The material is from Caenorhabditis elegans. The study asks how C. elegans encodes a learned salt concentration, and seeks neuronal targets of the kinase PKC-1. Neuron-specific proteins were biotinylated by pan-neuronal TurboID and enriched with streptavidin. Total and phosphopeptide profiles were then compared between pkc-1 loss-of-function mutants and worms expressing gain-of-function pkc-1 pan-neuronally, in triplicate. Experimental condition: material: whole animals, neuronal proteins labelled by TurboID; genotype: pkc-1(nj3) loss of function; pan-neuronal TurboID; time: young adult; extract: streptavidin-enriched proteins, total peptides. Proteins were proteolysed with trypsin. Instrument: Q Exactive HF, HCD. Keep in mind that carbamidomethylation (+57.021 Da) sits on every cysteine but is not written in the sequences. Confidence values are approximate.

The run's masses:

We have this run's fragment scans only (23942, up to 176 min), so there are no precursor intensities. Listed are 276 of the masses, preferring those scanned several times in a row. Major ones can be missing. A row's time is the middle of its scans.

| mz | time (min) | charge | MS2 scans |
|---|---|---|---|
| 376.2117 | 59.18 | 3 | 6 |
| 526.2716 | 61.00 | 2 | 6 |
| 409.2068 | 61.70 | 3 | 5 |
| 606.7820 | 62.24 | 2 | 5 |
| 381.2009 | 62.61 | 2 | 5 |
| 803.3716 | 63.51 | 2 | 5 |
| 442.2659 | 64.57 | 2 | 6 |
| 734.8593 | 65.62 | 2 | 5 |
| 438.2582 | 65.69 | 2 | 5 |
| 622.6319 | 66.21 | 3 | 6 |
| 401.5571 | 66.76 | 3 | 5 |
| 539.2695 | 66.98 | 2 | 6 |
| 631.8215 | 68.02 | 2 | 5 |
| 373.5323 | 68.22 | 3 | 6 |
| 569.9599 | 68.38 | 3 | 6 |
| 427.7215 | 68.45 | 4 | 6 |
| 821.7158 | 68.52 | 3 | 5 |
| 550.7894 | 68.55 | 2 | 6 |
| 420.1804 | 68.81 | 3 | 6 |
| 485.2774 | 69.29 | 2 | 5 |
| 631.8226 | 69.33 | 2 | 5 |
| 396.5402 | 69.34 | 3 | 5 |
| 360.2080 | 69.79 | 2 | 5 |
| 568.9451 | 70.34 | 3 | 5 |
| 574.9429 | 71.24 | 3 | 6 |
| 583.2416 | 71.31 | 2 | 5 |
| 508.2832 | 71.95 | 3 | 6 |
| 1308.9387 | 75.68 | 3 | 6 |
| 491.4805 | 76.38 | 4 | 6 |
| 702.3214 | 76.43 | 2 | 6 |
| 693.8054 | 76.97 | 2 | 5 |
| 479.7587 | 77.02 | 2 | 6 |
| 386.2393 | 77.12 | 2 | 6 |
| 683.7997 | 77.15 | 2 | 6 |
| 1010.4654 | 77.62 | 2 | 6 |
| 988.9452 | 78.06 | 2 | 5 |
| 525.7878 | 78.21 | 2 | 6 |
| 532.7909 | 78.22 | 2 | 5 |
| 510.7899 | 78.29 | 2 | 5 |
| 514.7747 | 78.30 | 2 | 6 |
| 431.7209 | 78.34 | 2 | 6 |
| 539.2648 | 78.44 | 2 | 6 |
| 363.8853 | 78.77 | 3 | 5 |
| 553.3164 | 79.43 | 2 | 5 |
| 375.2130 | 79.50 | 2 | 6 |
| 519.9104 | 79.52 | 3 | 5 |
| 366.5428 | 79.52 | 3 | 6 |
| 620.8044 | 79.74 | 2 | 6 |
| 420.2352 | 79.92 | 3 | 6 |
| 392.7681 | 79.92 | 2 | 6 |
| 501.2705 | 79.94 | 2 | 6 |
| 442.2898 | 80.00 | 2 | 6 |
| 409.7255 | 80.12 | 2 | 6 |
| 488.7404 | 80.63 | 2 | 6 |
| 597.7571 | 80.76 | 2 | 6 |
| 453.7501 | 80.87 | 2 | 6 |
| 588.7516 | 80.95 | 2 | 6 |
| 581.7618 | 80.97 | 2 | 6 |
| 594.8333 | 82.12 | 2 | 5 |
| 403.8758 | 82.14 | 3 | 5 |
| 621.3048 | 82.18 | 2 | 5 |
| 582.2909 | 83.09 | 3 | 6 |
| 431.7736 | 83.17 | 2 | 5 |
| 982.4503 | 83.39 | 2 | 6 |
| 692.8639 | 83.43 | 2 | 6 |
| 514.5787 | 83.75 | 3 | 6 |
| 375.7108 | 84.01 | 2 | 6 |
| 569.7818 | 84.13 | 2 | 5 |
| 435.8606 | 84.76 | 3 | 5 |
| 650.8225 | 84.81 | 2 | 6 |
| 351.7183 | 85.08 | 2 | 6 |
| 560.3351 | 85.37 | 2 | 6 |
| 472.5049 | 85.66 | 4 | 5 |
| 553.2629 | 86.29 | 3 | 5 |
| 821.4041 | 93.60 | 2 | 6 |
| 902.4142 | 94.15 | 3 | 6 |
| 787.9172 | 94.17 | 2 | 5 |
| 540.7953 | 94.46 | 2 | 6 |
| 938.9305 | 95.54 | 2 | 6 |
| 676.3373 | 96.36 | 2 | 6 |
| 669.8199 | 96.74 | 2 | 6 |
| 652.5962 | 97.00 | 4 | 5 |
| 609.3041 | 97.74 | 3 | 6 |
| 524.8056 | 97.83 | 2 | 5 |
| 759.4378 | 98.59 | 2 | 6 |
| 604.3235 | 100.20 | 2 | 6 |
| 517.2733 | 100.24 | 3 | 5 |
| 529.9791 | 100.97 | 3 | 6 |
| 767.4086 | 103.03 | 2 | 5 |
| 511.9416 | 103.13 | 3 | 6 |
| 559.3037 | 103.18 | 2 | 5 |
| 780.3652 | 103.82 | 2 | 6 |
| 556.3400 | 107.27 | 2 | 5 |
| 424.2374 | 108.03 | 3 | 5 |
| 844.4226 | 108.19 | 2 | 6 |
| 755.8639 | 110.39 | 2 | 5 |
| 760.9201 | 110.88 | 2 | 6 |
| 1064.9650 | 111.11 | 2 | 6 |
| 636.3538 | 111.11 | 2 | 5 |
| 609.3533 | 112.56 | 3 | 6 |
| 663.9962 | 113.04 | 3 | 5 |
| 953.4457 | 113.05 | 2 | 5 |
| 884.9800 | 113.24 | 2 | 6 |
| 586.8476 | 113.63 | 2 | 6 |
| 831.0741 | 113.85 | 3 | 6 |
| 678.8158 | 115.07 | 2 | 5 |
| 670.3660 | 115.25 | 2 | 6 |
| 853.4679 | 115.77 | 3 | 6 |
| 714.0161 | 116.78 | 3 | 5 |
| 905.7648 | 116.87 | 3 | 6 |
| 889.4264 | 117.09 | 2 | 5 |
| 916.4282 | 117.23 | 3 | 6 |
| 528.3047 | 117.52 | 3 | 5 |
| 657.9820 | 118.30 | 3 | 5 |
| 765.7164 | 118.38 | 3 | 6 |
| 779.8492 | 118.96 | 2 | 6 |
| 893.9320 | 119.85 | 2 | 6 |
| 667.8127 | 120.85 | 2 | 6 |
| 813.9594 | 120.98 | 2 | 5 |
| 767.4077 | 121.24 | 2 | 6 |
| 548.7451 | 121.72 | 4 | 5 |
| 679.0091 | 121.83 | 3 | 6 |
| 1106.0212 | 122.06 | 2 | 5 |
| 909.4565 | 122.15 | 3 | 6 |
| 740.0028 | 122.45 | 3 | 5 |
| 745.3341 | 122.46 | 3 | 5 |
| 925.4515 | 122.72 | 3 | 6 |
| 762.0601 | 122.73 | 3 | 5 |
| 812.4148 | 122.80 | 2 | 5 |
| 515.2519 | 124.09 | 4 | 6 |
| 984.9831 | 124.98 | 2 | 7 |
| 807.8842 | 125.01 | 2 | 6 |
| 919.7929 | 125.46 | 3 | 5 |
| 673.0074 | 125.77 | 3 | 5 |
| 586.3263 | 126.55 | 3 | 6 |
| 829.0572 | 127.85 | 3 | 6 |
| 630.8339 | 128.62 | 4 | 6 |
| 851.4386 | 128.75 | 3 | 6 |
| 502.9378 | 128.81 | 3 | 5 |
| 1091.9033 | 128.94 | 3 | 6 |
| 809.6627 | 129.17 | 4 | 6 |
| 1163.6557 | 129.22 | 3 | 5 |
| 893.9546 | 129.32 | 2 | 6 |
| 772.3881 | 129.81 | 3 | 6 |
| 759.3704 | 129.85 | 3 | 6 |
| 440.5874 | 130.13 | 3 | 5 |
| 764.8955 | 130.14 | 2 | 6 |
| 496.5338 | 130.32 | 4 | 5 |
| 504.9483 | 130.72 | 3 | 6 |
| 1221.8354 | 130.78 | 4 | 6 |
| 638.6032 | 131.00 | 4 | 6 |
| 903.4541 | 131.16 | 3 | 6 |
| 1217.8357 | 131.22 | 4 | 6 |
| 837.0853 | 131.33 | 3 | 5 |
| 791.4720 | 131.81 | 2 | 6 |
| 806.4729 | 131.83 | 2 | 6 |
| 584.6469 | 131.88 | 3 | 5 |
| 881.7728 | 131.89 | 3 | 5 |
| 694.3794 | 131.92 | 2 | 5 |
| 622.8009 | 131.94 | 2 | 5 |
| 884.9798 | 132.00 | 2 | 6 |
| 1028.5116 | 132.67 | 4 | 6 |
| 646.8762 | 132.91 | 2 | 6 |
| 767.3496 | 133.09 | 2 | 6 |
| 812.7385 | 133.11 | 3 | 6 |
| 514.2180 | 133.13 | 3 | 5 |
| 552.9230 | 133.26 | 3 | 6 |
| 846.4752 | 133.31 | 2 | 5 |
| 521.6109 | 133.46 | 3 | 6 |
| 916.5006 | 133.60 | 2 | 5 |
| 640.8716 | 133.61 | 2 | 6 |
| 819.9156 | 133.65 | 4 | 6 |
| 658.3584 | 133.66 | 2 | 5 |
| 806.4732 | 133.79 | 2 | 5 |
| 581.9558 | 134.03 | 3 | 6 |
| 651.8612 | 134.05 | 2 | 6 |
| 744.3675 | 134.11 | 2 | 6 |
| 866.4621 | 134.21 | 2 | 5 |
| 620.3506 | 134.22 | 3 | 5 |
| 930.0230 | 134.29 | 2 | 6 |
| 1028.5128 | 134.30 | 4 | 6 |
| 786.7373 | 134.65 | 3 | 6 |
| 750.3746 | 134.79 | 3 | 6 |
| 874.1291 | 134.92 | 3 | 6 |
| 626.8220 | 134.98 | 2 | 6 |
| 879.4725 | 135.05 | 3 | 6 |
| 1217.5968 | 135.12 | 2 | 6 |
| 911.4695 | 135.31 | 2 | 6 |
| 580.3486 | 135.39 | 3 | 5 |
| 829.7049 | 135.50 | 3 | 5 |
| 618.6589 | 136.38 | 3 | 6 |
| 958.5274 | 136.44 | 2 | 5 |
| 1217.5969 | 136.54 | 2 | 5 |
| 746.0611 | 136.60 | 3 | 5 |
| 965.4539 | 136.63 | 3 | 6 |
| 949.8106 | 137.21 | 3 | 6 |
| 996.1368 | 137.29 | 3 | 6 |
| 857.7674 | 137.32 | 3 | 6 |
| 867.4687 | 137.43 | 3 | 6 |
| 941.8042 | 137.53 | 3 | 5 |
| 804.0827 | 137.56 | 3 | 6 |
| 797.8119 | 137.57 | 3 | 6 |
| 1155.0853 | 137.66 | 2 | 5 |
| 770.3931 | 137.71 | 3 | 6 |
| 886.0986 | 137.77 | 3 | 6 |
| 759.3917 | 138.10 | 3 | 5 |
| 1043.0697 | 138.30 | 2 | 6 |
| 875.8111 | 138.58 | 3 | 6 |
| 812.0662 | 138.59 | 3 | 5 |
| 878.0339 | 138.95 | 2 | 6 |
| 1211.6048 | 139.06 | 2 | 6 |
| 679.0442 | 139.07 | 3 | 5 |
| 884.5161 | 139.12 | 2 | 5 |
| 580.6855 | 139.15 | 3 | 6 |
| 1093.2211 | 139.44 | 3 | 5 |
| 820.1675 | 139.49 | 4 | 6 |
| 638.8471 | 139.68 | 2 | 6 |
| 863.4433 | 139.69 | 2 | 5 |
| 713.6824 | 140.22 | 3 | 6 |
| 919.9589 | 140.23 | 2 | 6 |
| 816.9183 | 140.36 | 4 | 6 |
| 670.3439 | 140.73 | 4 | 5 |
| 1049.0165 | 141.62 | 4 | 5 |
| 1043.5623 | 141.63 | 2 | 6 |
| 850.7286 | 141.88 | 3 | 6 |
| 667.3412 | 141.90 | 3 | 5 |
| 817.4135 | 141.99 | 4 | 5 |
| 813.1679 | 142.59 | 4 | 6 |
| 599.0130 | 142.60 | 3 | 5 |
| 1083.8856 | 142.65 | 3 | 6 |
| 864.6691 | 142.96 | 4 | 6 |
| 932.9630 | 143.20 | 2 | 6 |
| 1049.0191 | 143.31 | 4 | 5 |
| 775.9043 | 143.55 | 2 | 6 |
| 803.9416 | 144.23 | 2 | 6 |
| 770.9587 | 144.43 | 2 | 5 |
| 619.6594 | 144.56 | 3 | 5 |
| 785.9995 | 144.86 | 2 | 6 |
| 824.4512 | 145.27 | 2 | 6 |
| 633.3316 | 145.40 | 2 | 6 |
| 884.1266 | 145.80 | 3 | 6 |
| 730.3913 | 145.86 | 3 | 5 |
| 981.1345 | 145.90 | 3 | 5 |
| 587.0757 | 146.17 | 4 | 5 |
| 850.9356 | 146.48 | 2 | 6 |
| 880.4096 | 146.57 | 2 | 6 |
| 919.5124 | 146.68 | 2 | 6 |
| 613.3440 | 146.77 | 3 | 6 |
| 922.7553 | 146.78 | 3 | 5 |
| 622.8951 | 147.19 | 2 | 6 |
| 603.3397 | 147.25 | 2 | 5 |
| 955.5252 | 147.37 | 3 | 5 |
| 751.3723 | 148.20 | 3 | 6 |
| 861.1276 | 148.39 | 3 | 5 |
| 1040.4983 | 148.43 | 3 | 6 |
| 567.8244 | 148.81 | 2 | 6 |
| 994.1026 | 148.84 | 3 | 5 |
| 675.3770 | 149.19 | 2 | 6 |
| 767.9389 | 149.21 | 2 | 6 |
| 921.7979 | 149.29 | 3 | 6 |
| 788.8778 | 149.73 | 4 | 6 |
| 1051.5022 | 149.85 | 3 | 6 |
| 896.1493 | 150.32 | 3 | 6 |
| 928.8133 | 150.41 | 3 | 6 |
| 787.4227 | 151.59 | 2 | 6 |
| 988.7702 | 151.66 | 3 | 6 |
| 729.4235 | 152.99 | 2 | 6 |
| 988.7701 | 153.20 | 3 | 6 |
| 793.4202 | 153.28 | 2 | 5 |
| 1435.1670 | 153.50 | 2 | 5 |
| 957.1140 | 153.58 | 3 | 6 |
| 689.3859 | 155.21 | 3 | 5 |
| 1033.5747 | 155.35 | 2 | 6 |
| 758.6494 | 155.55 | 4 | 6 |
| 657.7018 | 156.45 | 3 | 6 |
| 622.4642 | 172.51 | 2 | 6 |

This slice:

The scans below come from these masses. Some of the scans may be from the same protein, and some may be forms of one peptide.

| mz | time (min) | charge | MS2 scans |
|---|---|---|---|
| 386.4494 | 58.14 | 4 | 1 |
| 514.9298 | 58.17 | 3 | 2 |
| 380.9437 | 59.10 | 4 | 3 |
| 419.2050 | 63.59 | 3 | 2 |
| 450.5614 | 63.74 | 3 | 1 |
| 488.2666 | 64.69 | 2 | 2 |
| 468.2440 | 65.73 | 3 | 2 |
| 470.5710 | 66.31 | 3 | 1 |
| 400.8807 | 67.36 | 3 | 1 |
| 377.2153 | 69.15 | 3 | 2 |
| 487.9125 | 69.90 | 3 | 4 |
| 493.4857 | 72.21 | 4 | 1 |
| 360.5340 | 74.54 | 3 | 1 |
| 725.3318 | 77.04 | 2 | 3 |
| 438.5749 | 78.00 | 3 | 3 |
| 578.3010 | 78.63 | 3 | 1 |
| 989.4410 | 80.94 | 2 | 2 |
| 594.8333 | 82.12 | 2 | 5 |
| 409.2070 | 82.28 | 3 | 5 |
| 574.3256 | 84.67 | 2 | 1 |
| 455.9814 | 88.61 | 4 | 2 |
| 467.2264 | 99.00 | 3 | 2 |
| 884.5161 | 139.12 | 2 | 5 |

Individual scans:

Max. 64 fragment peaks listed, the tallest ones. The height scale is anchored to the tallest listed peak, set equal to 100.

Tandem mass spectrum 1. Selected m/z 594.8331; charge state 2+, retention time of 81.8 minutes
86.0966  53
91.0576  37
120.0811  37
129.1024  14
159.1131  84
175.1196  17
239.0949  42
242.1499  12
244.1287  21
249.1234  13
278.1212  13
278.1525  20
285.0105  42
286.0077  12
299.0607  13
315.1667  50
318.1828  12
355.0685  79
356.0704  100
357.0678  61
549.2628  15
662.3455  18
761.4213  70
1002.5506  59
Call: SVGAIVITGSER (firm, 99%)
From: Probable enoyl-CoA hydratase, mitochondrial (ech-6, P34559)
Annotation: 175.12 = y1, 549.26 = y5, 662.35 = y6, 761.42 = y7, 1002.55 = y10, 244.13 = b3, 315.17 = b4, 159.11 = a2, 242.15 = internal GAI, 86.10 = imm L/I

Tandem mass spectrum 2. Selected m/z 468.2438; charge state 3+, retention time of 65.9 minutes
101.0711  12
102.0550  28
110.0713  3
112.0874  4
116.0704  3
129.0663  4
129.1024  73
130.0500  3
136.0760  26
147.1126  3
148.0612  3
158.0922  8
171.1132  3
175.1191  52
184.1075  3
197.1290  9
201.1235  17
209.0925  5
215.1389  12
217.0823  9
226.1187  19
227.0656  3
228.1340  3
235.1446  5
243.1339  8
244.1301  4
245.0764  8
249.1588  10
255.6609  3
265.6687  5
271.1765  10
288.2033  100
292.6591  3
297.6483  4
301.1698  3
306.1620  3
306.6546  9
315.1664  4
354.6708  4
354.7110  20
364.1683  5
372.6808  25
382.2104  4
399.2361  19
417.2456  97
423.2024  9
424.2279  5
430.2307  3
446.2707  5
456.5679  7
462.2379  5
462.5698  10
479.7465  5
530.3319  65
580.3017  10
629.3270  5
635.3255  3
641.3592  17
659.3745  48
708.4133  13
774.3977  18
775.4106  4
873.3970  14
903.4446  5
Call: DKKQEDELEIR (firm, 98%)
From: Succinate--CoA ligase [ADP-forming] subunit beta, mitochondrial (suca-1, P53588)
Annotation: 175.12 = y1, 288.20 = y2, 417.25 = y3, 530.33 = y4, 265.67 = y4(2+), 659.37 = y5, 774.40 = y6, 903.44 = y7, 580.30 = y9(2+), 244.13 = b2, 629.33 = b5, 315.17 = b5(2+), 372.68 = b6(2+), 873.40 = b7, 158.09 = y1-NH3, 271.18 = y2-NH3, 399.24 = y3-H2O, 641.36 = y5-H2O, 226.12 = b2-H2O, 306.16 = b5-H2O(2+), 306.65 = b5-NH3(2+), 364.17 = b6-NH3(2+), 462.24 = precursor-H2O(3+), 462.57 = precursor-NH3(3+), 215.14 = internal EL-CO, 217.08 = internal ED-CO, 227.07 = internal ED-H2O, 243.13 = internal EL, 245.08 = internal ED, 101.07 = imm Q, 102.06 = imm E, 112.09 = imm R-NH3

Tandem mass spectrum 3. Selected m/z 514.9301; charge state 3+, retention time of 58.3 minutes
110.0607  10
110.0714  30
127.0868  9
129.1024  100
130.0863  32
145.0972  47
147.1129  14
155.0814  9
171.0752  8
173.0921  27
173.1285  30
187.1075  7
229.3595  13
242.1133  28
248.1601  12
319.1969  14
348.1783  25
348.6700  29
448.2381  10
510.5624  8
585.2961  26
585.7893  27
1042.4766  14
Call: ATSIKDVDQHEATK (firm, 99%)
From: Small ribosomal subunit protein eS19 (rps-19, O18650)
Annotation: 147.11 = y1, 248.16 = y2, 319.20 = y3, 448.24 = y4, 585.30 = y5, 1042.48 = y9, 585.79 = y10(2+), 173.09 = b2, 129.10 = y1-H2O, 130.09 = y1-NH3, 348.18 = y6-H2O(2+), 348.67 = y6-NH3(2+), 155.08 = b2-H2O, 242.11 = b3-H2O, 145.10 = a2, 110.07 = imm H

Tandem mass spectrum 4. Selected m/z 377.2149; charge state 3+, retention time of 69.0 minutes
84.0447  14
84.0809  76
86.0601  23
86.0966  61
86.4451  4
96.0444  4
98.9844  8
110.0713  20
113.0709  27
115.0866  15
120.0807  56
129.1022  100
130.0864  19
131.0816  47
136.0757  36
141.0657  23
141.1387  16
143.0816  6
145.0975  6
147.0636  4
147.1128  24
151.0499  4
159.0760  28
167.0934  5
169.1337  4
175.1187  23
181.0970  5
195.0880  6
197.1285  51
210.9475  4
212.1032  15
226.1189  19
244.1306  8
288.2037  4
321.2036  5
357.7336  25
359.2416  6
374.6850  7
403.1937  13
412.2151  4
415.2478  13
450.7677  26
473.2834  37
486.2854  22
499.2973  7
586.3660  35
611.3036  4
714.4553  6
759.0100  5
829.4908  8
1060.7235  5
Call: GTAADKINALR (firm, 99%)
From: Succinate--CoA ligase [ADP/GDP-forming] subunit alpha, mitochondrial (sucl-1, P53596)
Annotation: 175.12 = y1, 288.20 = y2, 359.24 = y3, 473.28 = y4, 586.37 = y5, 714.46 = y6, 357.73 = y6(2+), 829.49 = y7, 415.25 = y7(2+), 450.77 = y8(2+), 486.29 = y9(2+), 159.08 = b2, 141.07 = b2-H2O, 212.10 = b3-H2O, 131.08 = a2, 226.12 = internal TAA-H2O, 244.13 = internal TAA, 84.08 = imm K-NH3, 86.10 = imm L/I

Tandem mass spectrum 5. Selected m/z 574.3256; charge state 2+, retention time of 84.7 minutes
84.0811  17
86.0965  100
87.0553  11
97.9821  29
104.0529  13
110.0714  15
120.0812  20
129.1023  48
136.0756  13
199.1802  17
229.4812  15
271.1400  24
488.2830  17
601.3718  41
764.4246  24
Call: VGNLYIGANVK (good, 90%)
From: DapB_N domain-containing protein (CELE_W07A12.8, G5EDC9)
Annotation: 488.28 = y5, 601.37 = y6, 764.42 = y7, 271.14 = b3, 129.10 = a2, 84.08 = imm K-NH3, 86.10 = imm L/I, 87.06 = imm N, 136.08 = imm Y

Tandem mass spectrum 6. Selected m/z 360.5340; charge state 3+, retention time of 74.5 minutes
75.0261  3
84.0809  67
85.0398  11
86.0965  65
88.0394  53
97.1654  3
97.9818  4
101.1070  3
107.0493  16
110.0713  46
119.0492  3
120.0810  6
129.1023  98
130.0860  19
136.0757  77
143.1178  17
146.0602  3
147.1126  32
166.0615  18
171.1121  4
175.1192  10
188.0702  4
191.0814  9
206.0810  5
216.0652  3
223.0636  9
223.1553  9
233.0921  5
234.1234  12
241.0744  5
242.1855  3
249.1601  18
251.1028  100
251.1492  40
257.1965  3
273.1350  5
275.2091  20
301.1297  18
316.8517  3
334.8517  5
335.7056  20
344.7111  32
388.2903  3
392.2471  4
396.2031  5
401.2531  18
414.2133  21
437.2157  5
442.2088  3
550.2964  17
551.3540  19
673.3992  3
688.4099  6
Call: DYLHYIKK (firm, 99%)
From: Small ribosomal subunit protein uS17 (rps-11, Q20206)
Annotation: 147.11 = y1, 275.21 = y2, 388.29 = y3, 551.35 = y4, 688.41 = y5, 344.71 = y5(2+), 401.25 = y6(2+), 129.10 = y1-H2O, 130.09 = y1-NH3, 257.20 = y2-H2O, 88.04 = a1, 251.10 = a2, 223.16 = internal LH-CO, 242.19 = internal IK, 251.15 = internal LH, 273.14 = internal HY-CO, 301.13 = internal HY, 414.21 = internal YLH, 84.08 = imm K-NH3, 86.10 = imm L/I, 101.11 = imm K, 110.07 = imm H, 136.08 = imm Y

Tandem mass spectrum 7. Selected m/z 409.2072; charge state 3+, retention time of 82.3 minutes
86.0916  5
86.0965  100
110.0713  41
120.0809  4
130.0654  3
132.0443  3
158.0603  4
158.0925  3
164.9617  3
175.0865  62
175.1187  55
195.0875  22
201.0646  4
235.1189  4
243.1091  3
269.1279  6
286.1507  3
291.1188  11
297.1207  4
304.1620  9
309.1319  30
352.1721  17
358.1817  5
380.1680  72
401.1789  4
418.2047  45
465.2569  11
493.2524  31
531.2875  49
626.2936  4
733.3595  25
Call: none found

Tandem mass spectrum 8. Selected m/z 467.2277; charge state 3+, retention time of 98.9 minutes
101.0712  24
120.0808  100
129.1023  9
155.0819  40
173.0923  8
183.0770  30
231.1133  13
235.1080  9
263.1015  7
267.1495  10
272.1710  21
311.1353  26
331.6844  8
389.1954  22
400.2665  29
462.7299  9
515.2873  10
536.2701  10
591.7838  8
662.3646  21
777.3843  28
Call: EAQFFDFDKPR (firm, 99%)
From: SCP domain-containing protein (CELE_F57B7.2, B6EU60)
Annotation: 272.17 = y2, 400.27 = y3, 515.29 = y4, 662.36 = y5, 331.68 = y5(2+), 777.38 = y6, 389.20 = y6(2+), 462.73 = y7(2+), 536.27 = y8(2+), 591.78 = y9-NH3(2+), 183.08 = b2-H2O, 311.14 = b3-H2O, 173.09 = a2, 235.11 = internal FD-CO, 263.10 = internal FD, 101.07 = imm Q, 120.08 = imm F

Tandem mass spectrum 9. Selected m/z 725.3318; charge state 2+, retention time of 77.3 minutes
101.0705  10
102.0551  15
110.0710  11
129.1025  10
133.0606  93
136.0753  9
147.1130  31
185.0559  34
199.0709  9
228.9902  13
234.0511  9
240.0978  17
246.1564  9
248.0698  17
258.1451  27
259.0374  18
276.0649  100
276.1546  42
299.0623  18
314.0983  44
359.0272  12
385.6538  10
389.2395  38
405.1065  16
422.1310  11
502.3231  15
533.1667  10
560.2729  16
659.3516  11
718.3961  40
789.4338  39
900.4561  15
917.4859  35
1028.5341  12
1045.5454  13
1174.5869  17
Call: DCEQQASEIIEK (firm, 99%)
From: Succinate--CoA ligase [ADP-forming] subunit beta, mitochondrial (suca-1, P53588)
Annotation: 147.11 = y1, 276.15 = y2, 389.24 = y3, 502.32 = y4, 718.40 = y6, 789.43 = y7, 917.49 = y8, 1045.55 = y9, 1174.59 = y10, 276.06 = b2, 405.11 = b3, 533.17 = b4, 129.10 = y1-H2O, 258.15 = y2-H2O, 900.46 = y8-NH3, 1028.53 = y9-NH3, 248.07 = a2, 101.07 = imm Q, 102.06 = imm E

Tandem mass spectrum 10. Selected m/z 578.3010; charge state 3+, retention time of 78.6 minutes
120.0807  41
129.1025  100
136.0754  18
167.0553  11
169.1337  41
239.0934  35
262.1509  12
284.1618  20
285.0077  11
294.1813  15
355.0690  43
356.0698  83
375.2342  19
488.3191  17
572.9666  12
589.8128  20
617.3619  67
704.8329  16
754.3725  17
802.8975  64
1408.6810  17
Call: KPVDDGNFDKEIISR (firm, 99%)
From: 26S proteasome non-ATPase regulatory subunit 6 (rpn-7, Q20585)
Annotation: 262.15 = y2, 375.23 = y3, 488.32 = y4, 617.36 = y5, 589.81 = y10(2+), 1408.68 = y12, 704.83 = y12(2+), 754.37 = y13(2+), 802.90 = y14(2+), 120.08 = imm F

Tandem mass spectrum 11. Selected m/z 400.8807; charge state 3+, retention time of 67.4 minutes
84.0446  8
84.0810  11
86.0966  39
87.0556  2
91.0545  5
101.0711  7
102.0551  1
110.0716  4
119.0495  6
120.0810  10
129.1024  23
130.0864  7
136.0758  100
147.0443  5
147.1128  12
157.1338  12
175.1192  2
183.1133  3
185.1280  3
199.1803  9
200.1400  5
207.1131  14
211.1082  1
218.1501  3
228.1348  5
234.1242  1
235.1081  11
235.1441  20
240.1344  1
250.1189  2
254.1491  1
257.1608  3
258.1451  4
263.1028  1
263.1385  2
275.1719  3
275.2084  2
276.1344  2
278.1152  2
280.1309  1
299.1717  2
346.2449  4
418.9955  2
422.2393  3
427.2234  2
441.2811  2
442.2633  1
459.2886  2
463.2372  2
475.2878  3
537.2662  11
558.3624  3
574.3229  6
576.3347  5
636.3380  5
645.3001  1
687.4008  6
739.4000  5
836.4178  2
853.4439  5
Call: YALNYTEAKK (firm, 99%)
From: Small ribosomal subunit protein eS4 (rps-4, Q9N3X2)
Annotation: 147.11 = y1, 275.21 = y2, 346.24 = y3, 475.29 = y4, 576.33 = y5, 739.40 = y6, 853.44 = y7, 427.22 = y7(2+), 235.11 = b2, 129.10 = y1-H2O, 130.09 = y1-NH3, 836.42 = y7-NH3, 207.11 = a2, 157.13 = internal AL-CO, 185.13 = internal AL, 200.14 = internal AK, 228.13 = internal LN, 250.12 = internal NY-CO, 278.12 = internal NY, 299.17 = internal ALN, 84.04 = imm E-H2O, 84.08 = imm K-NH3, 86.10 = imm L/I, 87.06 = imm N, 102.06 = imm E, 136.08 = imm Y

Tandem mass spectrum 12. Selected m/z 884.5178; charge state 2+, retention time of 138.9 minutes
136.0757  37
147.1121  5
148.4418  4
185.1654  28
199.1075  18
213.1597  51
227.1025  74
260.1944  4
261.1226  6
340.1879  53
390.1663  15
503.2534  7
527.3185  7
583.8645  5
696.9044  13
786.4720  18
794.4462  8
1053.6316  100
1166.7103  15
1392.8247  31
Call: VLYPELPGIGENLILK (good, 90%)
From: SCP domain-containing protein (CELE_F57B7.2, B6EU60)
Annotation: 147.11 = y1, 260.19 = y2, 786.47 = y7, 1053.63 = y10, 527.32 = y10(2+), 1166.71 = y11, 583.86 = y11(2+), 1392.82 = y13, 696.90 = y13(2+), 213.16 = b2, 794.45 = b7-H2O, 185.17 = a2, 199.11 = internal PE-CO, 227.10 = internal PE, 261.12 = internal YP, 340.19 = internal PEL, 390.17 = internal YPE, 503.25 = internal LYPE, 136.08 = imm Y

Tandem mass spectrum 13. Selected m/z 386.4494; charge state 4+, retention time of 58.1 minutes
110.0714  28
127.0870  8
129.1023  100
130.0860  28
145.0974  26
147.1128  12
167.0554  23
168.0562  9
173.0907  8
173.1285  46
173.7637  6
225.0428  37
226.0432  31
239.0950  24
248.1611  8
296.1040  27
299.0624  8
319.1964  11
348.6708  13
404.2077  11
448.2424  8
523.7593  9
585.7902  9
Same neutral mass as scan 3, at another charge and at about the same time. Recurring here: that scan's b2, y1, y2, y3, y4 and y10(2+).
Call: ATSIKDVDQHEATK (good, 90%)
From: Small ribosomal subunit protein eS19 (rps-19, O18650)
Annotation: 147.11 = y1, 248.16 = y2, 319.20 = y3, 448.24 = y4, 585.79 = y10(2+), 173.09 = b2, 129.10 = y1-H2O, 130.09 = y1-NH3, 348.67 = y6-NH3(2+), 145.10 = a2, 110.07 = imm H

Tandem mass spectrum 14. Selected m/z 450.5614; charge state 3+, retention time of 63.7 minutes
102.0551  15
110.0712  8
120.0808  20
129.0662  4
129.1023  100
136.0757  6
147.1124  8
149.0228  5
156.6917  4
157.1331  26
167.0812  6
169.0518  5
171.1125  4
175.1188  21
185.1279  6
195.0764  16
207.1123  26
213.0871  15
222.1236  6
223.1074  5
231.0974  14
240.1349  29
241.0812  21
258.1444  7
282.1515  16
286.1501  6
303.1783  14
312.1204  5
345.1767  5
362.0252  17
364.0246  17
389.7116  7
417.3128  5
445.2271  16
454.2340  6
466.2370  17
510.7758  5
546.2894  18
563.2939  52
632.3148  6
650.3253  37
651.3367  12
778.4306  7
Call: EEALEKSPYQR (firm, 99%)
From: Small ribosomal subunit protein uS5 (rps-2, P51403)
Annotation: 175.12 = y1, 303.18 = y2, 466.24 = y3, 563.29 = y4, 282.15 = y4(2+), 650.33 = y5, 778.43 = y6, 389.71 = y6(2+), 454.23 = y7(2+), 510.78 = y8(2+), 546.29 = y9(2+), 286.15 = y2-NH3, 632.31 = y5-H2O, 445.23 = y7-H2O(2+), 241.08 = b2-H2O, 312.12 = b3-H2O, 102.06 = a1, 231.10 = a2, 157.13 = internal AL-CO, 185.13 = internal AL, 240.13 = internal EK-H2O, 258.14 = internal EK, 345.18 = internal EKS, 136.08 = imm Y

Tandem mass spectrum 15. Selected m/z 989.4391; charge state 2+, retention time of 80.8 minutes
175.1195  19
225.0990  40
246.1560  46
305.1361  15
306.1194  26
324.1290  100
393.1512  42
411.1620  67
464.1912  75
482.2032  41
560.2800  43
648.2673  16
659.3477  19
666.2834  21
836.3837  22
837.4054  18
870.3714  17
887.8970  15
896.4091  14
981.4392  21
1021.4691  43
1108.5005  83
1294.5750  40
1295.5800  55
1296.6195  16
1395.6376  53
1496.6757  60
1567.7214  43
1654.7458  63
Call: unassigned

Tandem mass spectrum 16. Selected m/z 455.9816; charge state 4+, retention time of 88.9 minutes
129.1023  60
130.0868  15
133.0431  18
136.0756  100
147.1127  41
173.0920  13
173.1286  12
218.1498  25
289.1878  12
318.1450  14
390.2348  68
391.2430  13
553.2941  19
Call: KLLHMAGIEDCYTAAK (good, 90%)
From: Small ribosomal subunit protein uS5 (rps-2, P51403)
Annotation: 147.11 = y1, 218.15 = y2, 289.19 = y3, 390.23 = y4, 553.29 = y5, 129.10 = y1-H2O, 130.09 = y1-NH3, 173.09 = internal TA, 133.04 = imm C(cam), 136.08 = imm Y

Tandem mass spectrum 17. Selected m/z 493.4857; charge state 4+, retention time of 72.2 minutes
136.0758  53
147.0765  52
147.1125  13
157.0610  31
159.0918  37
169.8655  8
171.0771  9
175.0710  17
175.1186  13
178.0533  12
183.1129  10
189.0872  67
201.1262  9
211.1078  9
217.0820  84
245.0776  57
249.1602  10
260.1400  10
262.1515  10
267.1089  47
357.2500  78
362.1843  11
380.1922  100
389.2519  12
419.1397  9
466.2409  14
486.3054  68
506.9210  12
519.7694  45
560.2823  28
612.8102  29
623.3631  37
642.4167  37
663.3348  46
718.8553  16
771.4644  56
Call: SSDEVQTWGDKDHPITR (firm, 99%)
From: 2-oxoisovalerate dehydrogenase subunit alpha, mitochondrial (bckd-1A, O45924)
Annotation: 175.12 = y1, 389.25 = y3, 486.31 = y4, 623.36 = y5, 519.77 = y9(2+), 612.81 = y10(2+), 663.33 = y11(2+), 175.07 = b2, 419.14 = b4, 718.86 = y12-NH3(2+), 157.06 = b2-H2O, 147.08 = a2, 159.09 = imm W

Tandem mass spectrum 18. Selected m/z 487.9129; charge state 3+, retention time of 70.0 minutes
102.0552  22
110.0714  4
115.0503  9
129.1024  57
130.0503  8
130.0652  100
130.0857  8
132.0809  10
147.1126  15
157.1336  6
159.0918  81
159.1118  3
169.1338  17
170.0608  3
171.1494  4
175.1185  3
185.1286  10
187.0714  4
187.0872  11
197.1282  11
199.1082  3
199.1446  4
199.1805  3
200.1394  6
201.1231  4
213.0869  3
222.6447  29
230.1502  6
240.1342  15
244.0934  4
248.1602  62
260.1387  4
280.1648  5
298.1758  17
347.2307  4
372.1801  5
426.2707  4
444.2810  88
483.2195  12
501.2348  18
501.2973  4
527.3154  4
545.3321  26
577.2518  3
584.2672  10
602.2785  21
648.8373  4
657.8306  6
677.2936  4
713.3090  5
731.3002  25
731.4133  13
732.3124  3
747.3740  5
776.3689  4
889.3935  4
Call: GGEKETEWTPVTK (firm, 99%)
From: Small ribosomal subunit protein uS5 (rps-2, P51403)
Annotation: 147.11 = y1, 248.16 = y2, 347.23 = y3, 444.28 = y4, 222.64 = y4(2+), 545.33 = y5, 731.41 = y6, 115.05 = b2, 244.09 = b3, 501.23 = b5, 602.28 = b6, 129.10 = y1-H2O, 130.09 = y1-NH3, 230.15 = y2-H2O, 426.27 = y4-H2O, 527.32 = y5-H2O, 483.22 = b5-H2O, 584.27 = b6-H2O, 713.31 = b7-H2O, 169.13 = internal PV-CO, 187.07 = internal GE, 197.13 = internal PV, 199.11 = internal TP, 201.12 = internal VT, 280.16 = internal TPV-H2O, 298.18 = internal TPV, 102.06 = imm E, 159.09 = imm W

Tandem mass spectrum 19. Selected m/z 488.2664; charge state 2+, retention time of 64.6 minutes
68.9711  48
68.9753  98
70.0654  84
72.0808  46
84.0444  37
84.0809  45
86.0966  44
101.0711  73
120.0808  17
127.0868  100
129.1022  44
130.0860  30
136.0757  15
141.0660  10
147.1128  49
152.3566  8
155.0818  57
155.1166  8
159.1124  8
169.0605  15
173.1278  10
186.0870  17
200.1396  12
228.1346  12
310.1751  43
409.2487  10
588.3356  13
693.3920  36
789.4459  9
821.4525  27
Call: GPQGNIVYK (firm, 99%)
From: NADH-cytochrome b5 reductase (hpo-19, O16521)
Annotation: 147.11 = y1, 310.18 = y2, 409.25 = y3, 693.39 = y6, 821.45 = y7, 155.08 = b2, 129.10 = y1-H2O, 130.09 = y1-NH3, 127.09 = a2, 186.09 = internal QG, 200.14 = internal NI-CO, 228.13 = internal NI, 70.07 = imm P, 72.08 = imm V, 84.04 = imm Q-NH3, 84.08 = imm K-NH3, 86.10 = imm L/I, 101.07 = imm Q, 136.08 = imm Y

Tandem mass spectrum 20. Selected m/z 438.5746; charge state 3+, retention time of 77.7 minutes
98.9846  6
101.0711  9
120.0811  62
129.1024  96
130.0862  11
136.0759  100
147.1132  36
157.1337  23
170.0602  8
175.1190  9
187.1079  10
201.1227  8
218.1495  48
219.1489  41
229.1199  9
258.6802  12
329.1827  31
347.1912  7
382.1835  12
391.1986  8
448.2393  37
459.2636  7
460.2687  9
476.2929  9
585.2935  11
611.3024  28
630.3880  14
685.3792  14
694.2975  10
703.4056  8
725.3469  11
Call: LKYALNYTEAK (firm, 99%)
From: Small ribosomal subunit protein eS4 (rps-4, Q9N3X2)
Annotation: 147.11 = y1, 218.15 = y2, 347.19 = y3, 448.24 = y4, 611.30 = y5, 725.35 = y6, 476.29 = b4, 703.41 = b6, 129.10 = y1-H2O, 130.09 = y1-NH3, 201.12 = y2-NH3, 329.18 = y3-H2O, 459.26 = b4-NH3, 391.20 = internal LNY, 136.08 = imm Y

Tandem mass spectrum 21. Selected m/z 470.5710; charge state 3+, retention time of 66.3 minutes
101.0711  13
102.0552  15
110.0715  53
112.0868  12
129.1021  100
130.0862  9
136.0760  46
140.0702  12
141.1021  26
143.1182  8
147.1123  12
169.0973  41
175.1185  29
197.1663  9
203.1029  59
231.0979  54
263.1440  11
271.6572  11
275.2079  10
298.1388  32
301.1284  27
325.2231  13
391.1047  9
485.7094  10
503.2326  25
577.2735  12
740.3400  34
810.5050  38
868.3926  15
Call: KIYHQYCLER (firm, 99%)
From: Glycogen [starch] synthase (gsy-1, Q9U2D9)
Annotation: 175.12 = y1, 577.27 = y4, 740.34 = y5, 868.39 = y6, 503.23 = y7(2+), 271.66 = b4(2+), 263.14 = b4-NH3(2+), 101.07 = imm Q, 102.06 = imm E, 110.07 = imm H, 112.09 = imm R-NH3, 136.08 = imm Y

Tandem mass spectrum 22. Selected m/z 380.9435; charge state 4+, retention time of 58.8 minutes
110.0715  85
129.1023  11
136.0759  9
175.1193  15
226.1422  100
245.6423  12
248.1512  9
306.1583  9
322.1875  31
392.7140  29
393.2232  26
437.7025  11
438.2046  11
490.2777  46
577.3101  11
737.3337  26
Call: HKNVPAHCSPAFR (firm, 99%)
From: Small ribosomal subunit protein uS17 (rps-11, Q20206)
Annotation: 175.12 = y1, 322.19 = y2, 393.22 = y3, 490.28 = y4, 245.64 = y4(2+), 577.31 = y5, 737.33 = y6, 437.70 = y7(2+), 392.71 = b7(2+), 248.15 = b2-H2O, 306.16 = internal PAH, 110.07 = imm H, 438.20 = y7(2+) M+1

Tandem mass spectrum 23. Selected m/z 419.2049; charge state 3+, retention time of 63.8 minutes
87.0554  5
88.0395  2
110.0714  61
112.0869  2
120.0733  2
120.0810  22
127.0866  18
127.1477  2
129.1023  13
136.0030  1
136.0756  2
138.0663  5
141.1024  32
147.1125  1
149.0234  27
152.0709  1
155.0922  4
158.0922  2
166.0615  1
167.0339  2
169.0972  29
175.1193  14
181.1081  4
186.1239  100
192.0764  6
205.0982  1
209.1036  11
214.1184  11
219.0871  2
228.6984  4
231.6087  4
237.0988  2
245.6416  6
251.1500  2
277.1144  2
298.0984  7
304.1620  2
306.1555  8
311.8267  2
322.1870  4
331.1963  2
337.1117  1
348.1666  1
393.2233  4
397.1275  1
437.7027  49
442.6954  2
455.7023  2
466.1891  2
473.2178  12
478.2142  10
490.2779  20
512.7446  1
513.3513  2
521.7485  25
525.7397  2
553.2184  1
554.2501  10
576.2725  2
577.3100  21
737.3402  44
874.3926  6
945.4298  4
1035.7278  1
Compared with scan 22, the neutral mass is about 265.15 Da lighter. The peaks in common include that scan's y1, y2, y3, y4, y4(2+), y5, y6 and y7(2+).
Call: NVPAHCSPAFR (firm, 99%)
From: Small ribosomal subunit protein uS17 (rps-11, Q20206)
Annotation: 175.12 = y1, 322.19 = y2, 393.22 = y3, 490.28 = y4, 245.64 = y4(2+), 577.31 = y5, 737.34 = y6, 874.39 = y7, 437.70 = y7(2+), 945.43 = y8, 473.22 = y8(2+), 521.75 = y9(2+), 348.17 = y9(3+), 214.12 = b2, 158.09 = y1-NH3, 512.74 = y9-H2O(2+), 87.06 = a1, 186.12 = a2, 141.10 = internal PA-CO, 169.10 = internal PA, 181.11 = internal AH-CO, 209.10 = internal AH, 298.10 = internal HC, 306.16 = internal PAH, 466.19 = internal PAHC, 553.22 = internal PAHCS, 110.07 = imm H, 112.09 = imm R-NH3, 120.08 = imm F

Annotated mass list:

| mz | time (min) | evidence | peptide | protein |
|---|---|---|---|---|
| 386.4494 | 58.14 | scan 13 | ATSIKDVDQHEATK | rps-19 |
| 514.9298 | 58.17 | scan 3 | ATSIKDVDQHEATK | rps-19 |
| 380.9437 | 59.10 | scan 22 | HKNVPAHCSPAFR | rps-11 |
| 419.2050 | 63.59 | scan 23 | NVPAHCSPAFR | rps-11 |
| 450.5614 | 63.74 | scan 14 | EEALEKSPYQR | rps-2 |
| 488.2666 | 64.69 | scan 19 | GPQGNIVYK | hpo-19 |
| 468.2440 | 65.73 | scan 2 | DKKQEDELEIR | suca-1 |
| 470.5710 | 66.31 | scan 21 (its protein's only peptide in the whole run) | KIYHQYCLER | gsy-1 (rests on one peptide) |
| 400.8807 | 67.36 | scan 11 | YALNYTEAKK | rps-4 |
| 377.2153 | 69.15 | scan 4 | GTAADKINALR | sucl-1 |
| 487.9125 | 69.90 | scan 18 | GGEKETEWTPVTK | rps-2 |
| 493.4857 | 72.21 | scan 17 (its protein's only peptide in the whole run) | SSDEVQTWGDKDHPITR | bckd-1A (rests on one peptide) |
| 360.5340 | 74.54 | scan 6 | DYLHYIKK | rps-11 |
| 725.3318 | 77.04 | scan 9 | DCEQQASEIIEK | suca-1 |
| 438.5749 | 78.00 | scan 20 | LKYALNYTEAK | rps-4 |
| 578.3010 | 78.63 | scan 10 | KPVDDGNFDKEIISR | rpn-7 |
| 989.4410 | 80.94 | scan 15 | unlabelled | - |
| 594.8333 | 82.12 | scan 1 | SVGAIVITGSER | ech-6 |
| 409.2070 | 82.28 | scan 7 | unlabelled | - |
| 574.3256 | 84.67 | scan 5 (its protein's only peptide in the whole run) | VGNLYIGANVK | DapB_N domain-containing protein (G5EDC9) (rests on one peptide) |
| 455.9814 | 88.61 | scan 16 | KLLHMAGIEDCYTAAK | rps-2 |
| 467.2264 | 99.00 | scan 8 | EAQFFDFDKPR | SCP domain-containing protein (B6EU60) |
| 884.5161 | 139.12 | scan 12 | VLYPELPGIGENLILK | SCP domain-containing protein (B6EU60) |

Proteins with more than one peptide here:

- Scans 2 and 9: 2 peptides of Succinate--CoA ligase [ADP-forming] subunit beta, mitochondrial (suca-1, P53588). These scans cover residues 202-213 and 264-274 of its 435 residues.
- Scans 6, 22 and 23: 3 peptides of Small ribosomal subunit protein uS17 (rps-11, Q20206). These scans cover residues 88-95 and 103-115 of its 155 residues.
- Scans 8 and 12: 2 peptides of SCP domain-containing protein (CELE_F57B7.2, B6EU60). These scans cover residues 197-212 and 233-243 of its 330 residues.
- Scans 11 and 20: 2 peptides of Small ribosomal subunit protein eS4 (rps-4, Q9N3X2). These scans cover residues 51-62 of its 259 residues.
- Scans 14, 16 and 18: 3 peptides of Small ribosomal subunit protein uS5 (rps-2, P51403). These scans cover residues 50-62, 208-223 and 254-264 of its 272 residues.